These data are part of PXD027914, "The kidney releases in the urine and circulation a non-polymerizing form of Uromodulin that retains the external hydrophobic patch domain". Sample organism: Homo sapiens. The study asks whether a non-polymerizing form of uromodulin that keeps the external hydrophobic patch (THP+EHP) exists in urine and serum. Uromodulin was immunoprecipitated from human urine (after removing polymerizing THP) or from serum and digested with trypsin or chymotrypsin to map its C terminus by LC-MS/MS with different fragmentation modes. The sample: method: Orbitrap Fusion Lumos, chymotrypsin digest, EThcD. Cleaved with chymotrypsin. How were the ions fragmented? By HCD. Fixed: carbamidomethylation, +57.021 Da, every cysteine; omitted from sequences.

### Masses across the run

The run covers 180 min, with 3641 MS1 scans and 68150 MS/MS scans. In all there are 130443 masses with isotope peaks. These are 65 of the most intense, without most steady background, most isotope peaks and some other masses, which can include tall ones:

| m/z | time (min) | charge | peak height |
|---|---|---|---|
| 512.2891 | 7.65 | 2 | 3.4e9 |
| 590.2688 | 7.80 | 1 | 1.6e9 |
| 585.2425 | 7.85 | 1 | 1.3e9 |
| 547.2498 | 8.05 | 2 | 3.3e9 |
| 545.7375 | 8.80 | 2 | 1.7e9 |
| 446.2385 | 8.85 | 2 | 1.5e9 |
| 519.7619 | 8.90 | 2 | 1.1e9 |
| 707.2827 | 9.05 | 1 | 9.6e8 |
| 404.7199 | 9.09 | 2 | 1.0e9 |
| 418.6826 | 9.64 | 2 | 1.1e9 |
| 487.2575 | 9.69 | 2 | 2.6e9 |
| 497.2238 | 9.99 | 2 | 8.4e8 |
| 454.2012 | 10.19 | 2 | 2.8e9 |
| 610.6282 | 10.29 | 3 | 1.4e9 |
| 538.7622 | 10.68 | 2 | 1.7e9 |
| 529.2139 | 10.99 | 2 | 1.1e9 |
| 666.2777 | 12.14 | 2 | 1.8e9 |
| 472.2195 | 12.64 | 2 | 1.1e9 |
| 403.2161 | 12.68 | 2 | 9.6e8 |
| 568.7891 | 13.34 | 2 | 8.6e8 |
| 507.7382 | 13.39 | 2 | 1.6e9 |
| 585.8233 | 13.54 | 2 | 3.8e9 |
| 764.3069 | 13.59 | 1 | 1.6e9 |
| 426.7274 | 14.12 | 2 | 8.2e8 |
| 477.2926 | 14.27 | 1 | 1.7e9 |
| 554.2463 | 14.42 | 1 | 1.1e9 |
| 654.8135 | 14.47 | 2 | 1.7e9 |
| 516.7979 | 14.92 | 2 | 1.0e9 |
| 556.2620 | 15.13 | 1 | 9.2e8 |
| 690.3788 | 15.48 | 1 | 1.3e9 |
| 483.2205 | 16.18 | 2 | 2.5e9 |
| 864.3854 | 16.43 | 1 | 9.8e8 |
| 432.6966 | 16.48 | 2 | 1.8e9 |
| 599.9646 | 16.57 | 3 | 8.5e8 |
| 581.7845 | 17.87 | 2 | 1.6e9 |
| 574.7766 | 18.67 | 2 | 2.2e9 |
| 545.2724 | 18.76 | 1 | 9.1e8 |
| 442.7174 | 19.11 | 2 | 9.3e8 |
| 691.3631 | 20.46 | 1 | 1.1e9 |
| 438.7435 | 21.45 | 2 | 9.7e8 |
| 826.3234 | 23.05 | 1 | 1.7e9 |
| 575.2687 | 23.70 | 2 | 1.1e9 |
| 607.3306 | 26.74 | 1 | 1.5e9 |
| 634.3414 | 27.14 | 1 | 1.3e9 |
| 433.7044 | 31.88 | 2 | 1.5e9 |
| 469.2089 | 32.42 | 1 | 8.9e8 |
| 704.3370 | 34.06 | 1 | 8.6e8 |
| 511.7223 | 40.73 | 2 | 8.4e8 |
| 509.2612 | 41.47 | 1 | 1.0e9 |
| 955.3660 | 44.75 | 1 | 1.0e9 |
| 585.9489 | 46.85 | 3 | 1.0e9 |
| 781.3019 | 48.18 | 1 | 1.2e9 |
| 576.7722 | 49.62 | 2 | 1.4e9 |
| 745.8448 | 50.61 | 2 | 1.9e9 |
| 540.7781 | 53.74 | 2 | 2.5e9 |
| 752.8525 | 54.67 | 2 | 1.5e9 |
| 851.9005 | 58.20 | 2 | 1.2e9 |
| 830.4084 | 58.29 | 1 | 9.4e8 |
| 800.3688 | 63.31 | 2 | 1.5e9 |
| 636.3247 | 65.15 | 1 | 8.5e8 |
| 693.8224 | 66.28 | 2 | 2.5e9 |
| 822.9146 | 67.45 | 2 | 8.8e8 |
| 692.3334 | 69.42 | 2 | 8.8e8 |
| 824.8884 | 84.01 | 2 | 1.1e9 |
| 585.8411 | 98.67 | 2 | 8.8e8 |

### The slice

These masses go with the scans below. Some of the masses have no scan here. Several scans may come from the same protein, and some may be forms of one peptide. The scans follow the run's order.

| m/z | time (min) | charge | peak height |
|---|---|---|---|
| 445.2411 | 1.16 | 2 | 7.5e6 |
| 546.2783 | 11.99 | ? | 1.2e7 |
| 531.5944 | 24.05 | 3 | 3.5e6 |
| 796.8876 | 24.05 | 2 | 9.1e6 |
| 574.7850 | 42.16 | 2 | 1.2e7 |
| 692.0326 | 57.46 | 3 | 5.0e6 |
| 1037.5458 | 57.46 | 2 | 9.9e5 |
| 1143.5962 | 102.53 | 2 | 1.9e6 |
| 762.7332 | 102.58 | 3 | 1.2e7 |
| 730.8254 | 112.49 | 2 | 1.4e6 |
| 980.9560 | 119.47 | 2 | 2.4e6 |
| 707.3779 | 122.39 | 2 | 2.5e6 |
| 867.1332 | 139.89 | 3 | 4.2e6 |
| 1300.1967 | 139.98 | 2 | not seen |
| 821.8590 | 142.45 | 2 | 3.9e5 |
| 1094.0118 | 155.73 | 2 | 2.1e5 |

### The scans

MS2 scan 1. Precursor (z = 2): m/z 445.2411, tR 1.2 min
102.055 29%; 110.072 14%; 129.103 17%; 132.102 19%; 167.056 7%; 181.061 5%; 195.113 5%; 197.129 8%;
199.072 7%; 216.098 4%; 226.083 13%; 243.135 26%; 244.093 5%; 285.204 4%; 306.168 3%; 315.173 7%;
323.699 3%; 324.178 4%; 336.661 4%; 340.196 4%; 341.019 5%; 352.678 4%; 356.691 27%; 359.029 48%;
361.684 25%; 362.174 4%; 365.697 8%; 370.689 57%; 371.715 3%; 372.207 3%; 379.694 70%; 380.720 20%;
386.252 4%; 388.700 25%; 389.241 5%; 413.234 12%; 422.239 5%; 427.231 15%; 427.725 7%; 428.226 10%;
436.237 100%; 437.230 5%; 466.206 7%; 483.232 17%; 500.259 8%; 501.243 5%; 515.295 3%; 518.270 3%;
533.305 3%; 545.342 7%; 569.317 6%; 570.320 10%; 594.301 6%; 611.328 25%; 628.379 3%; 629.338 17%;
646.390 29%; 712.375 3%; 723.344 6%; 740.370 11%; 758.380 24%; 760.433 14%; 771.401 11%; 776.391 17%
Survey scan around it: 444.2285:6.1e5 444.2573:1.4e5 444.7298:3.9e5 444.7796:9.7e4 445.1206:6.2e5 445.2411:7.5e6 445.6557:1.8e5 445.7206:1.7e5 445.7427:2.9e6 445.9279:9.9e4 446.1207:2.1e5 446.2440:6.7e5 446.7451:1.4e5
Leading candidate: ENTRKEL
Confidence: confident
Other candidates: -
From: Antithrombin-III (SERPINC1, P01008)
Peaks accounted for:
102.06 a1
132.10 y1
216.10 a2
226.08 b2-H2O
243.14 y2-H2O
244.09 b2
285.20 internal RK
306.17 b5-H2O++
315.17 b5++
323.70 y5++
370.69 b6-H2O++
371.72 y6-H2O++
379.69 b6++
380.72 y6++
386.25 internal TRK
389.24 y3
436.24 p-H2O++
483.23 b4-H2O
501.24 b4
515.30 internal TRKE
545.34 y4
611.33 b5-H2O
628.38 y5-H2O
629.34 b5
646.39 y5
740.37 b6-H2O
758.38 b6
760.43 y6

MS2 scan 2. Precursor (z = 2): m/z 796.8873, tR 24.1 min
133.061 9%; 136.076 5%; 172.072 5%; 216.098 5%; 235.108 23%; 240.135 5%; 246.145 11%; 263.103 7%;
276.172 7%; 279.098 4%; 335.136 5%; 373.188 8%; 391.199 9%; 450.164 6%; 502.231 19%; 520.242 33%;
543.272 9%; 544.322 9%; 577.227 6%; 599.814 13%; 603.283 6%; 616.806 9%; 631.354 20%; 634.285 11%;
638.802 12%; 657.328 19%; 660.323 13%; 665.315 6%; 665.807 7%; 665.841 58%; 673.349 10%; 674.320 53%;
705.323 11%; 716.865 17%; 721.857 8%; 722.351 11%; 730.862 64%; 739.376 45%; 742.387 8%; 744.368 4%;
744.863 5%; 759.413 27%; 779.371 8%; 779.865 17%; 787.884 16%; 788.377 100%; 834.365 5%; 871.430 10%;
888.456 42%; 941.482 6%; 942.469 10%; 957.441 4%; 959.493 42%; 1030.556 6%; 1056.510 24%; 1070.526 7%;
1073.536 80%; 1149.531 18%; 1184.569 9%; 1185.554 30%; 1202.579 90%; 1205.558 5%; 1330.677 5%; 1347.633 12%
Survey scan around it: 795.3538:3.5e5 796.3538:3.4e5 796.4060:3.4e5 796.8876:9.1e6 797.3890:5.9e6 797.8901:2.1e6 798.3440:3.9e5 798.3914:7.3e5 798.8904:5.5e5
Leading candidate: DFKENAEQSRAAIN
Confidence: confident
Other candidates: -
From: Antithrombin-III (SERPINC1, P01008)
Peaks accounted for:
133.06 y1
216.10 internal QS
235.11 a2
246.15 y2
263.10 b2
276.17 internal FK
373.19 b3-H2O
391.20 b3
502.23 b4-H2O
520.24 b4
544.32 y5
603.28 b10++
631.35 y6
634.29 b5
638.80 b11++
657.33 y12-NH3++
665.32 b12-H2O++
665.81 b12-NH3++
665.84 y12++
674.32 b12++
705.32 b6
721.86 b13-H2O++
722.35 b13-NH3++
730.86 b13++
739.38 y13++
742.39 y7-NH3
759.41 y7
787.88 p-H2O++
788.38 p-NH3++
834.37 b7
871.43 y8-NH3
888.46 y8
941.48 y9-H2O
942.47 y9-NH3
959.49 y9
1056.51 y10-NH3
1073.54 y10
1184.57 y11-H2O
1185.55 y11-NH3
1202.58 y11
1205.56 b10
1330.68 y12
1347.63 b12

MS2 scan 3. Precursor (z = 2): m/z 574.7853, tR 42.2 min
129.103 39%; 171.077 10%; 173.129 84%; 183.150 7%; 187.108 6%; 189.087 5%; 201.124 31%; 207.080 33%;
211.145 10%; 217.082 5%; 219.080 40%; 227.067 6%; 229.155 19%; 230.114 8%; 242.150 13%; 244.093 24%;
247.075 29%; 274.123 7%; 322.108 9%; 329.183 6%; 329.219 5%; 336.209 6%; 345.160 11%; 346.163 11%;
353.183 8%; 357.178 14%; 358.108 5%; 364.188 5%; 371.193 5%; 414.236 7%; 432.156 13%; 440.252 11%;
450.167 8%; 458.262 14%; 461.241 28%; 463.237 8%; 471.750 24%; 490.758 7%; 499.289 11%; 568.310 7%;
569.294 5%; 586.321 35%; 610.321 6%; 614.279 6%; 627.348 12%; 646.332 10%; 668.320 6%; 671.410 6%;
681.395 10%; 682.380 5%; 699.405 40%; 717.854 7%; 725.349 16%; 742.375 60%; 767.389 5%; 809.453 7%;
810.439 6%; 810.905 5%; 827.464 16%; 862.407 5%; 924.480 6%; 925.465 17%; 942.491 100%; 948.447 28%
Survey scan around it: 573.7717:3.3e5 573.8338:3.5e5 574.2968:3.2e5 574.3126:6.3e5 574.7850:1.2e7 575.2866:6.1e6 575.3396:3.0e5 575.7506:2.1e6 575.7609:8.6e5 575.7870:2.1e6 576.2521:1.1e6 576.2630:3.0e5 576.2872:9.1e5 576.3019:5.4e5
Leading candidate: SLKEQLQDMG
Confidence: confident
Other candidates: -
From: Antithrombin-III (SERPINC1, P01008)
Peaks accounted for:
173.13 a2
201.12 b2
207.08 y2
219.08 internal DM-CO
242.15 internal QL
244.09 internal QD
247.08 internal DM
322.11 y3
329.22 b3
353.18 internal EQL-H2O
357.18 internal LQD
371.19 internal EQL
414.24 b7++
432.16 y4-H2O
440.25 b4-H2O
450.17 y4
458.26 b4
463.24 b8-NH3++
471.75 b8++
499.29 internal LKEQ
568.31 b5-H2O
569.29 b5-NH3
586.32 b5
671.41 a6
681.40 b6-H2O
682.38 b6-NH3
699.41 b6
809.45 b7-H2O
810.44 b7-NH3
827.46 b7
924.48 b8-H2O
925.47 b8-NH3
942.49 b8
948.45 y8

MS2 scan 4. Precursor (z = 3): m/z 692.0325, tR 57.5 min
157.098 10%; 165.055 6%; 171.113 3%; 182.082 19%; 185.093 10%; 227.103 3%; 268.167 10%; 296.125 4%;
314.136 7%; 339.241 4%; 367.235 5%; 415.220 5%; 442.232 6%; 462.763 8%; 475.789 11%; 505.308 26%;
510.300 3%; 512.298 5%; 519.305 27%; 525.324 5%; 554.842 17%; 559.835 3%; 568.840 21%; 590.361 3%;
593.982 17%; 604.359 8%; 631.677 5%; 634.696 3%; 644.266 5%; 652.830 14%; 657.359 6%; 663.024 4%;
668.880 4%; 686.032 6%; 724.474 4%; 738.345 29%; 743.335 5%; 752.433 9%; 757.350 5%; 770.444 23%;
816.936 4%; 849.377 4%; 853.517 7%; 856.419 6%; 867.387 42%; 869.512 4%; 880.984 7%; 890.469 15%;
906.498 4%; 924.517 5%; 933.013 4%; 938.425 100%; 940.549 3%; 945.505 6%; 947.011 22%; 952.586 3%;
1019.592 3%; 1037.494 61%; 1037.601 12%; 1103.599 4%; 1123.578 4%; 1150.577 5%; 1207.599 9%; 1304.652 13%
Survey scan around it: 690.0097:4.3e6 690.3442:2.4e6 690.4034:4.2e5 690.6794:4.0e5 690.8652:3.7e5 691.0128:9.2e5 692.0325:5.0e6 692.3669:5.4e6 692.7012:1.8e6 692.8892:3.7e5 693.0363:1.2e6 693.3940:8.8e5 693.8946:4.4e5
Leading candidate: SPEKSKLPGIVAEGRDDLY
Confidence: confident
Other candidates: -
From: Antithrombin-III (SERPINC1, P01008)
Peaks accounted for:
157.10 a2
171.11 internal GI
182.08 y1
185.09 b2
227.10 internal PE
268.17 internal LPG
296.13 b3-H2O
314.14 b3
339.24 internal KLP
367.24 internal PGIV
442.23 b4
462.76 b9++
510.30 b10-H2O++
519.31 b10++
559.84 b11-H2O++
568.84 b11++
604.36 b12++
652.83 y12++
657.36 b6
663.02 y18+++
668.88 b13++
686.03 p-H2O+++
738.35 y6
752.43 b7-H2O
770.44 b7
816.94 y15++
849.38 y7-H2O
867.39 y7
880.98 y16++
890.47 b17++
924.52 b9
938.43 y8
945.51 y17++
947.01 b18++
1019.59 b10-H2O
1037.49 y9
1037.60 b10
1150.58 y10
1207.60 y11
1304.65 y12

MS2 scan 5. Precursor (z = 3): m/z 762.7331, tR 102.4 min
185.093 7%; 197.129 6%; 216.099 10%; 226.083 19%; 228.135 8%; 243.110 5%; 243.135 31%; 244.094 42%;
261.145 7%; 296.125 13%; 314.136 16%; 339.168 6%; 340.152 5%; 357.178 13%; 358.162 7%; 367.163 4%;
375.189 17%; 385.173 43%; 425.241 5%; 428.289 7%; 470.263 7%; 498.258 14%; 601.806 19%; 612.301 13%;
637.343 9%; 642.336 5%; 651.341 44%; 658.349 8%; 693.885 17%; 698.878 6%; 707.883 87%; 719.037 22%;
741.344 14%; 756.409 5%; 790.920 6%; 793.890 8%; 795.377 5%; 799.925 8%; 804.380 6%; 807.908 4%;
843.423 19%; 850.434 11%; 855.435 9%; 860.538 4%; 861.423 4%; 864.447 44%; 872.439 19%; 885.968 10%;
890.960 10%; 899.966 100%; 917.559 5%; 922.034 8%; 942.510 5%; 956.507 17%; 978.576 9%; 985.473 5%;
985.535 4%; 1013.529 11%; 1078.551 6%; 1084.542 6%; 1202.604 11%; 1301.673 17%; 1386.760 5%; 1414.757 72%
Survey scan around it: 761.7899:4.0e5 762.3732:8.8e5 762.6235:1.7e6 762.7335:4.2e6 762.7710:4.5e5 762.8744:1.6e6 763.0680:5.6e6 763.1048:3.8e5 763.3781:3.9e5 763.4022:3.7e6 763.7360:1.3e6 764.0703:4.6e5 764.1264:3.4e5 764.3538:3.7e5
Leading candidate: VSN(+0.98)KTEGRITDVIPSEAINEL
Confidence: leaning
Other candidates: -
From: Antithrombin-III (SERPINC1, P01008), if the peptide is right
Peaks accounted for:
185.09 internal PS
216.10 internal NE-CO
226.08 internal NE-H2O
228.14 internal IN
243.14 y2-H2O
244.09 internal NE
261.15 y2
296.13 internal PSE-H2O
314.14 internal PSE
357.18 y3-H2O
358.16 y3-NH3
375.19 y3
385.17 internal PSEA
425.24 internal DVIP
470.26 y4-H2O
498.26 internal PSEAI
601.81 b11++
612.30 internal PSEAIN
642.34 b12-H2O++
651.34 b12++
698.88 b13-H2O++
707.88 b13++
756.41 b14++
790.92 b15-H2O++
799.93 b15++
855.44 b8-H2O
864.45 b16++
872.44 y8
890.96 b17-H2O++
899.97 b17++
956.51 b18++
1013.53 b19++
1202.60 b11
1301.67 b12
1386.76 a13
1414.76 b13

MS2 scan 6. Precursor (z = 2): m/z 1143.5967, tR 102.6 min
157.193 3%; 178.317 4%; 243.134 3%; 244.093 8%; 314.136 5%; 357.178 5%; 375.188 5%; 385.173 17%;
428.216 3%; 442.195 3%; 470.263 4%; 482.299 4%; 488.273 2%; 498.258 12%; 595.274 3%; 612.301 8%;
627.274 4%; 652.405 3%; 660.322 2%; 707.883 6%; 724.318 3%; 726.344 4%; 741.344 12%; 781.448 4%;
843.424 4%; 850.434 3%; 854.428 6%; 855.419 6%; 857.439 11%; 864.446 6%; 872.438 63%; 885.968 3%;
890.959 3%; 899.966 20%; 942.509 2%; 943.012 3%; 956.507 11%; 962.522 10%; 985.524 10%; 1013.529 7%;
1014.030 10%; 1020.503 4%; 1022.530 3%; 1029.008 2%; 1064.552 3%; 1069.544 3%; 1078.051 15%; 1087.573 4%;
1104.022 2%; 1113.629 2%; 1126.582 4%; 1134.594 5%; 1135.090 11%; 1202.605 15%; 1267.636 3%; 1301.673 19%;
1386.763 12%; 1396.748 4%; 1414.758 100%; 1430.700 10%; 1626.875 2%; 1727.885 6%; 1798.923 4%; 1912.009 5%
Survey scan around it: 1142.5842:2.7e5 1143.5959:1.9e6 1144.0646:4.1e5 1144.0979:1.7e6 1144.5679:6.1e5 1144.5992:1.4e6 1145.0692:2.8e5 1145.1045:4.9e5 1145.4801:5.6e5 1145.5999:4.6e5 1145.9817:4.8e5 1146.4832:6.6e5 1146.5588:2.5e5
Leading candidate: VSN(+0.98)KTEGRITDVIPSEAINEL
Confidence: fairly confident
Other candidates: -
From: Antithrombin-III (SERPINC1, P01008)
Peaks accounted for:
243.13 y2-H2O
244.09 internal NE
314.14 internal PSE
357.18 y3-H2O
375.19 y3
385.17 internal PSEA
428.22 internal EAIN
470.26 y4-H2O
488.27 y4
498.26 internal PSEAI
612.30 internal PSEAIN
660.32 b6
707.88 b13++
854.43 y8-H2O
864.45 b16++
872.44 y8
890.96 b17-H2O++
899.97 b17++
956.51 b18++
985.52 y9
1013.53 b19++
1014.03 b19++ 13C
1078.05 b20++
1087.57 b10
1134.59 p-H2O++
1135.09 p-NH3++
1202.61 b11
1301.67 b12
1386.76 a13
1396.75 b13-H2O
1414.76 b13
1626.88 y15
1727.89 b16
1798.92 b17
1912.01 b18

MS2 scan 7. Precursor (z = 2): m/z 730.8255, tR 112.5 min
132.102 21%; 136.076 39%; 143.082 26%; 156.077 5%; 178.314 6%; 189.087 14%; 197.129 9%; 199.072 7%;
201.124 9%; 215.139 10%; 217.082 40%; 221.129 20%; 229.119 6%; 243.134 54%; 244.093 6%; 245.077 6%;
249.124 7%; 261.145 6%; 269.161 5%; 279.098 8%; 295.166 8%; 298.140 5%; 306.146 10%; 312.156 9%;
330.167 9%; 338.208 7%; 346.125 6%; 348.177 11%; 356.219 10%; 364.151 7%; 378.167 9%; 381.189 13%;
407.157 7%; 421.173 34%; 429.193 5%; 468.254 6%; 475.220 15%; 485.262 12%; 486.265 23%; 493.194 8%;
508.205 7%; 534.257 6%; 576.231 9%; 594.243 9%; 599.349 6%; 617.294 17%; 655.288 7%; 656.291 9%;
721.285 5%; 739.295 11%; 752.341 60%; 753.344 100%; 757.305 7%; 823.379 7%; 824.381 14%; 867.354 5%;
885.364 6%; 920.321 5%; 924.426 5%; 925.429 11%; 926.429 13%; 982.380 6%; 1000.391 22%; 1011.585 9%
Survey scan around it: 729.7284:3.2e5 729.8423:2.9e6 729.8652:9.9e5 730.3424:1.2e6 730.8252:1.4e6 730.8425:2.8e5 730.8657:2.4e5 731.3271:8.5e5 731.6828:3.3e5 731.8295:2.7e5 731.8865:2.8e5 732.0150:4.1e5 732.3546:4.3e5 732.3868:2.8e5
Leading candidate: TFN(+0.98)ETYQDISEL
Confidence: confident
Other candidates: -
From: Antithrombin-III (SERPINC1, P01008)
Peaks accounted for:
132.10 y1
136.08 Imm-Y
221.13 a2
243.13 y2-H2O
249.12 b2
261.15 y2
330.17 y3-H2O
346.13 internal N(+0.98)ET
348.18 y3
364.15 b3
407.16 internal YQD
493.19 b4
508.21 internal TYQD
576.23 b5-H2O
594.24 b5
739.30 b6-H2O
757.31 b6
867.35 b7-H2O
885.36 b7
982.38 b8-H2O
1000.39 b8

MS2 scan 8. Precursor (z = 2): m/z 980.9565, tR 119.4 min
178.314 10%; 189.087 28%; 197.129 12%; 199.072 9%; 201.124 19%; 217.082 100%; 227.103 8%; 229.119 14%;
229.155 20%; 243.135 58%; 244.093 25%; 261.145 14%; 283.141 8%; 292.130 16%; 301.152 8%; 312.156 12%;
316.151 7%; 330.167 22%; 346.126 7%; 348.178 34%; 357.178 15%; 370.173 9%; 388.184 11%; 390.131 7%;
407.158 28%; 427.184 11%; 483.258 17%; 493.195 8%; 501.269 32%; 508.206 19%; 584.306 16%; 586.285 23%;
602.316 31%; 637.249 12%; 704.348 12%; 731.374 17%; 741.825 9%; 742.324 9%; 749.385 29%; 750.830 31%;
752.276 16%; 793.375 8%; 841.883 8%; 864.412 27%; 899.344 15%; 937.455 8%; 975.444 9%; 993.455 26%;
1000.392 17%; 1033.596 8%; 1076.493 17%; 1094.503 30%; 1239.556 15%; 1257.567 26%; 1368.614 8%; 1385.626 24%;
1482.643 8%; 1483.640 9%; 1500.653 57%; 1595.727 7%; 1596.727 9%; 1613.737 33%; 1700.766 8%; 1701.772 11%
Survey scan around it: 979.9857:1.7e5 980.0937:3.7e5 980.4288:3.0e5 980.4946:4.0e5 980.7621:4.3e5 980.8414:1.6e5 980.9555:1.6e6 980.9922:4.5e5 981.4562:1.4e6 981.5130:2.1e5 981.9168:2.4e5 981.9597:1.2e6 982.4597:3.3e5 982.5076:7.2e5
Relative to scan 7, the neutral mass is about 500.26 Da heavier. The peaks in common include scan 7's y2 and y3. Moved by the same mass: scan 7's b2 to 749.39 (b7 here), b3 to 864.41 (b8 here), b4 to 993.46 (b9 here), b5 to 1094.50 (b10 here), b6 to 1257.57 (b11 here).
Leading candidate: GDKSLTFN(+0.98)ETYQDISEL
Confidence: confident
Other candidates: -
From: Antithrombin-III (SERPINC1, P01008)
Peaks accounted for:
189.09 internal SE-CO
199.07 internal SE-H2O
201.12 internal SL
217.08 internal SE
229.12 internal DI
243.14 y2-H2O
244.09 internal QD
261.15 y2
283.14 b3-H2O
292.13 internal YQ
301.15 b3
316.15 internal DIS
330.17 y3-H2O
346.13 internal N(+0.98)ET
348.18 y3
357.18 internal QDI
370.17 b4-H2O
388.18 b4
407.16 internal YQD
483.26 b5-H2O
493.20 internal TFN(+0.98)E
501.27 b5
508.21 internal TYQD
584.31 b6-H2O
602.32 b6
704.35 y6
731.37 b7-H2O
741.83 b13-H2O++
742.32 b13-NH3++
749.39 b7
750.83 b13++
841.88 b15-H2O++
864.41 b8
975.44 b9-H2O
993.46 b9
1076.49 b10-H2O
1094.50 b10
1239.56 b11-H2O
1257.57 b11
1385.63 b12
1482.64 b13-H2O
1483.64 b13-H2O 13C
1500.65 b13
1595.73 b14-H2O
1596.73 b14-H2O 13C
1613.74 b14
1700.77 b15
1701.77 b15 13C

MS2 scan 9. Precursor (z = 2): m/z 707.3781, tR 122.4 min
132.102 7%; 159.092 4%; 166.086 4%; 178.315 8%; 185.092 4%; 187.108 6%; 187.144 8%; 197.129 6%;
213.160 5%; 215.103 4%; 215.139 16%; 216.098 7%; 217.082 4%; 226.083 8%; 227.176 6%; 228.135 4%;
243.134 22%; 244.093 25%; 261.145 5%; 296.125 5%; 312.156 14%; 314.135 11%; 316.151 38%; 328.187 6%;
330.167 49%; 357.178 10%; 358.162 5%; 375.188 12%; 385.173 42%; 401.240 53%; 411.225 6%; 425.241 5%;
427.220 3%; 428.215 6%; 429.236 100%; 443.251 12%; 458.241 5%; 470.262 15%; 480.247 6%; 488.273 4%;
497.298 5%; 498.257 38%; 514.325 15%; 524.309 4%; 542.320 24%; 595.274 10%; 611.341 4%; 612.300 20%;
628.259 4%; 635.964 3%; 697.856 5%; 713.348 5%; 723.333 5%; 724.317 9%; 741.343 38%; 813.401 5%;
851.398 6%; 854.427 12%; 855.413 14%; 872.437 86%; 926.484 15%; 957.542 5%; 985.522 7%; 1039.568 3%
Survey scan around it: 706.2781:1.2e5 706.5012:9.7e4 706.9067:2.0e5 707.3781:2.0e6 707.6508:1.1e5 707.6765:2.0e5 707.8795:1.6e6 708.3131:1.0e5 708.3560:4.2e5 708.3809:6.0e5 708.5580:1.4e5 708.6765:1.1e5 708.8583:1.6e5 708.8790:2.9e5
Relative to scan 6, the neutral mass is about 872.44 Da lighter. The peaks in common include scan 6's y3, y4, y8 and y9. Shifted by that mass: that scan's b10 to 215.14 (b2 here), b11 to 330.17 (b3 here), b12 to 429.24 (b4 here), b13 to 542.32 (b5 here), b17 to 926.48 (b9 here).
Leading candidate: ITDVIPSEAINEL
Confidence: confident
Other candidates: -
From: Antithrombin-III (SERPINC1, P01008)
Peaks accounted for:
132.10 y1
185.09 internal PS
187.11 internal DV-CO
187.14 a2
197.13 b2-H2O
213.16 internal VI
215.10 internal DV
215.14 b2
216.10 internal NE-CO
217.08 internal TD
226.08 internal NE-H2O
228.14 internal IN
243.13 y2-H2O
244.09 internal NE
261.15 y2
296.13 internal PSE-H2O
312.16 b3-H2O
314.14 internal PSE
316.15 internal TDV
328.19 internal DVI
330.17 b3
357.18 y3-H2O
358.16 y3-NH3
375.19 y3
385.17 internal PSEA
401.24 a4
411.23 b4-H2O
425.24 internal DVIP
427.22 internal IPSE
428.22 internal EAIN
429.24 b4
470.26 y4-H2O
488.27 y4
498.26 internal PSEAI
514.33 a5
524.31 b5-H2O
542.32 b5
612.30 internal PSEAIN
854.43 y8-H2O
855.41 y8-NH3
872.44 y8
926.48 b9
985.52 y9
1039.57 b10

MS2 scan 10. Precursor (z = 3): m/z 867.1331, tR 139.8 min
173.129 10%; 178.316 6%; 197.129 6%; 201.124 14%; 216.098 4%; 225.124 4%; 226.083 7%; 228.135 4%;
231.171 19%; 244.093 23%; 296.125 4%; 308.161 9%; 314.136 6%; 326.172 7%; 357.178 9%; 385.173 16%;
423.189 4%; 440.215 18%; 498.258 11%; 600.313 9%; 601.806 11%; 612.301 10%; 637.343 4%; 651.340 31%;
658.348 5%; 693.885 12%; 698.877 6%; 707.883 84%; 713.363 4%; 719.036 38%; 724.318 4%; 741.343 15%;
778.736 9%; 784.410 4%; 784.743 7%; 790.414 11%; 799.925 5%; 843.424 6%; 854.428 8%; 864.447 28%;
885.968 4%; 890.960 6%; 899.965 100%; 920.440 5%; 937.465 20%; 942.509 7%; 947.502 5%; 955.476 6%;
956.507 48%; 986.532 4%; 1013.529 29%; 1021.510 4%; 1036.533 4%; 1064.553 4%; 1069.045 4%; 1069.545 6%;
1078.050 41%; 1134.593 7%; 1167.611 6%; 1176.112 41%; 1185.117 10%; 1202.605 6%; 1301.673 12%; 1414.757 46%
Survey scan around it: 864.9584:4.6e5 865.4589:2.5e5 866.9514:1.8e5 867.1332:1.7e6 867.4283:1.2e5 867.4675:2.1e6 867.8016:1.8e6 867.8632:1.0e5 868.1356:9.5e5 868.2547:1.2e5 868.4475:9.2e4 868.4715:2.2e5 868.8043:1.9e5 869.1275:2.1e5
Relative to scan 6, this peptide measures about 313.20 Da heavier. Recurring here: scan 6's b12, b13, b13++, b16++, b17++, b18++, b19++ and b20++.
Leading candidate: VSN(+0.98)KTEGRITDVIPSEAINELTVL
Confidence: fairly confident
Other candidates: -
From: Antithrombin-III (SERPINC1, P01008)
Peaks accounted for:
173.13 internal TV-CO
201.12 internal TV
216.10 internal NE-CO
226.08 internal NE-H2O
228.14 internal IN
231.17 y2
244.09 internal NE
296.13 internal PSE-H2O
314.14 internal PSE
357.18 internal INE
385.17 internal PSEA
498.26 internal PSEAI
601.81 b11++
612.30 internal PSEAIN
651.34 b12++
698.88 b13-H2O++
707.88 b13++
799.93 b15++
864.45 b16++
890.96 b17-H2O++
899.97 b17++
947.50 b18-H2O++
956.51 b18++
986.53 b9
1013.53 b19++
1069.05 b20-H2O++
1069.55 b20-H2O++ 13C
1078.05 b20++
1134.59 b21++
1176.11 b22-H2O++
1185.12 b22++
1202.61 b11
1301.67 b12
1414.76 b13

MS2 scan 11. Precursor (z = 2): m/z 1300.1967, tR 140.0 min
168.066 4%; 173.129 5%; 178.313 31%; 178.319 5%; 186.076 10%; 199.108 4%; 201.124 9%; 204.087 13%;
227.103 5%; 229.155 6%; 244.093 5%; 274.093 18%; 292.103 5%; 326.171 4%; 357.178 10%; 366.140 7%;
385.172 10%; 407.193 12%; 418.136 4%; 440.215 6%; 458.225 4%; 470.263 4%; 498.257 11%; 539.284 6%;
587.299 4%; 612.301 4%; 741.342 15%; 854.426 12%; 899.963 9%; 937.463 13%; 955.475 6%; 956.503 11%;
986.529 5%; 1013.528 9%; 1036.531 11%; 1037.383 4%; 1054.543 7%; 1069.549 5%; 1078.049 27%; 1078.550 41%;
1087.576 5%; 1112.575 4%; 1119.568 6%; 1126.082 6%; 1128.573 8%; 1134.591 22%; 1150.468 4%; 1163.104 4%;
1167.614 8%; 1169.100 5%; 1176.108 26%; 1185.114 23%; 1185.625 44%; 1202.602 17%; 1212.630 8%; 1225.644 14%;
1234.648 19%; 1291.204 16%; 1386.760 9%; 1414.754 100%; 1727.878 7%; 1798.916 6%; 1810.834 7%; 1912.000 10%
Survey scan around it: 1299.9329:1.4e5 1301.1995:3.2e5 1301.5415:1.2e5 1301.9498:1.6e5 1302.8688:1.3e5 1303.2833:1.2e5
Same neutral mass as scan 10, in a different charge state and at about the same time. Shared peaks include scan 10's b11, b13, b17++, b18++, b19++, b20++, b21++ and b22++.
Leading candidate: VSN(+0.98)KTEGRITDVIPSEAINELTVL
Confidence: fairly confident
Other candidates: -
From: Antithrombin-III (SERPINC1, P01008)
Peaks accounted for:
173.13 internal TV-CO
201.12 internal TV
244.09 internal NE
357.18 internal INE
385.17 internal PSEA
458.23 internal NELT
470.26 internal INEL
498.26 internal PSEAI
612.30 internal PSEAIN
899.96 b17++
956.50 b18++
986.53 b9
1013.53 b19++
1078.05 b20++
1078.55 b20++ 13C
1087.58 b10
1126.08 b21-NH3++
1134.59 b21++
1176.11 b22-H2O++
1185.11 b22++
1185.63 y11
1202.60 b11
1225.64 b23-H2O++
1234.65 b23++
1386.76 a13
1414.75 b13
1727.88 b16
1798.92 b17
1912.00 b18

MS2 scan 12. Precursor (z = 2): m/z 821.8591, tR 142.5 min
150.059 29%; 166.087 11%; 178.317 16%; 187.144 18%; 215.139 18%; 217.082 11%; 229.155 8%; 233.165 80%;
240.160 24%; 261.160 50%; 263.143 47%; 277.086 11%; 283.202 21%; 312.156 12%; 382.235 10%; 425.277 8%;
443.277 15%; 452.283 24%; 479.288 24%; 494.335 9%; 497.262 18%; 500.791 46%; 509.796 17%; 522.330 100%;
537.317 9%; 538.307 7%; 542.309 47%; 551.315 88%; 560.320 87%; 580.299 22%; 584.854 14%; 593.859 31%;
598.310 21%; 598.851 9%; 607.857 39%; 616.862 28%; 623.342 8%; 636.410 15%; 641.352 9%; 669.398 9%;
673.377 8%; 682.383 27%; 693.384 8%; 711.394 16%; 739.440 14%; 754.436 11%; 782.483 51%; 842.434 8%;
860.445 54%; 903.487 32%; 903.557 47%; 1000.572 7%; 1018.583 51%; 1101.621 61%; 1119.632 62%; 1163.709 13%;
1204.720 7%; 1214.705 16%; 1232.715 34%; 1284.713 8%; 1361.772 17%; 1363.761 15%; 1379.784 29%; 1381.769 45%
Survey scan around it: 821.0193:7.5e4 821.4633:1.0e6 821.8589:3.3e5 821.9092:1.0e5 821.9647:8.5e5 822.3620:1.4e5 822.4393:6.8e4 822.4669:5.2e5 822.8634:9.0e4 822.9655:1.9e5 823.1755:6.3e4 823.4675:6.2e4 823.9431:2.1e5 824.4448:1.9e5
Leading candidate: none found

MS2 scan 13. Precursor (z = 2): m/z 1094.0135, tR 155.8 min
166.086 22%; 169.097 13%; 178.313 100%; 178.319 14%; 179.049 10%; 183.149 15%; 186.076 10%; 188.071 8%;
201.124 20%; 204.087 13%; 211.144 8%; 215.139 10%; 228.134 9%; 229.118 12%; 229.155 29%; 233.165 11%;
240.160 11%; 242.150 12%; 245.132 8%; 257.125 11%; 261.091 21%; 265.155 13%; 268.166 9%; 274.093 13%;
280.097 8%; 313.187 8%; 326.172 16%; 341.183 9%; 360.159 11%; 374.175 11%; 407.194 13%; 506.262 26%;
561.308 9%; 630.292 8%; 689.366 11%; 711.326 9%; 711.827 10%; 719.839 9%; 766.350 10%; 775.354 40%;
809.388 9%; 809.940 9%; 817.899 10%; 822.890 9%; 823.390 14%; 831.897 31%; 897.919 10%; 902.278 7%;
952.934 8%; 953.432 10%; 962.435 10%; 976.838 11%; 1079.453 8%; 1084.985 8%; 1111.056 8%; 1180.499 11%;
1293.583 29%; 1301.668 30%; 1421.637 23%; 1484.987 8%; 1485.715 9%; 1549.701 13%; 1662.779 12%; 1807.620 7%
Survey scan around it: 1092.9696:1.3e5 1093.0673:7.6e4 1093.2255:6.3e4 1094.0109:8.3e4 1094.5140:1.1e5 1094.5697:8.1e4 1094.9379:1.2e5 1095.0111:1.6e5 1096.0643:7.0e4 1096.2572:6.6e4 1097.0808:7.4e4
Leading candidate: AM(+15.99)TKLGACN(+0.98)DTLQQLMEVF
Confidence: fairly confident
Other candidates: -
From: Antithrombin-III (SERPINC1, P01008)
Peaks accounted for:
166.09 y1
242.15 internal LGA
265.16 y2
360.16 internal MEV
374.18 internal LME
561.31 b5
689.37 b7
711.33 b13++
711.83 b13++ 13C
766.35 b14-H2O++
775.35 b14++
822.89 b15-H2O++
823.39 b15-NH3++
831.90 b15++
952.93 b17-H2O++
953.43 b17-NH3++
1079.45 b10
1180.50 b11
1293.58 b12
1421.64 b13
1549.70 b14
1662.78 b15

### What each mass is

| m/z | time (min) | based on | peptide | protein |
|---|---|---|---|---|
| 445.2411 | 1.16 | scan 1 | ENTRKEL | SERPINC1 |
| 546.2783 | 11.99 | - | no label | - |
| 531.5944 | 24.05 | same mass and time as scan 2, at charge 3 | DFKENAEQSRAAIN | SERPINC1 |
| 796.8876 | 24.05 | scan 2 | DFKENAEQSRAAIN | SERPINC1 |
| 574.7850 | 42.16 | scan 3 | SLKEQLQDMG | SERPINC1 |
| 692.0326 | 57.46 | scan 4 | SPEKSKLPGIVAEGRDDLY | SERPINC1 |
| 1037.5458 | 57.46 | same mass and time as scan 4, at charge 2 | SPEKSKLPGIVAEGRDDLY | SERPINC1 |
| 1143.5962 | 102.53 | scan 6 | VSN(+0.98)KTEGRITDVIPSEAINEL | SERPINC1 |
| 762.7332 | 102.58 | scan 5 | VSN(+0.98)KTEGRITDVIPSEAINEL (uncertain) | SERPINC1, if the peptide is right |
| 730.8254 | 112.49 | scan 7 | TFN(+0.98)ETYQDISEL | SERPINC1 |
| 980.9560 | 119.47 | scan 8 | GDKSLTFN(+0.98)ETYQDISEL | SERPINC1 |
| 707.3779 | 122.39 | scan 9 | ITDVIPSEAINEL | SERPINC1 |
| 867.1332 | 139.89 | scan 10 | VSN(+0.98)KTEGRITDVIPSEAINELTVL | SERPINC1 |
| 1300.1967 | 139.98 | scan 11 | VSN(+0.98)KTEGRITDVIPSEAINELTVL | SERPINC1 |
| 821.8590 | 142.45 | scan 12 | no label | - |
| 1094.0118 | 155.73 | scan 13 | AM(+15.99)TKLGACN(+0.98)DTLQQLMEVF | SERPINC1 |

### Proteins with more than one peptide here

- Scans 1, 2, 3, 4, 6, 7, 8, 9, 10, 11 and 13: 10 peptides of Antithrombin-III (SERPINC1, P01008). These scans cover residues 120-138, 180-196, 206-219, 222-245, 264-270, 362-371 and 377-395 of its 464 residues. Scan 5 may belong here too.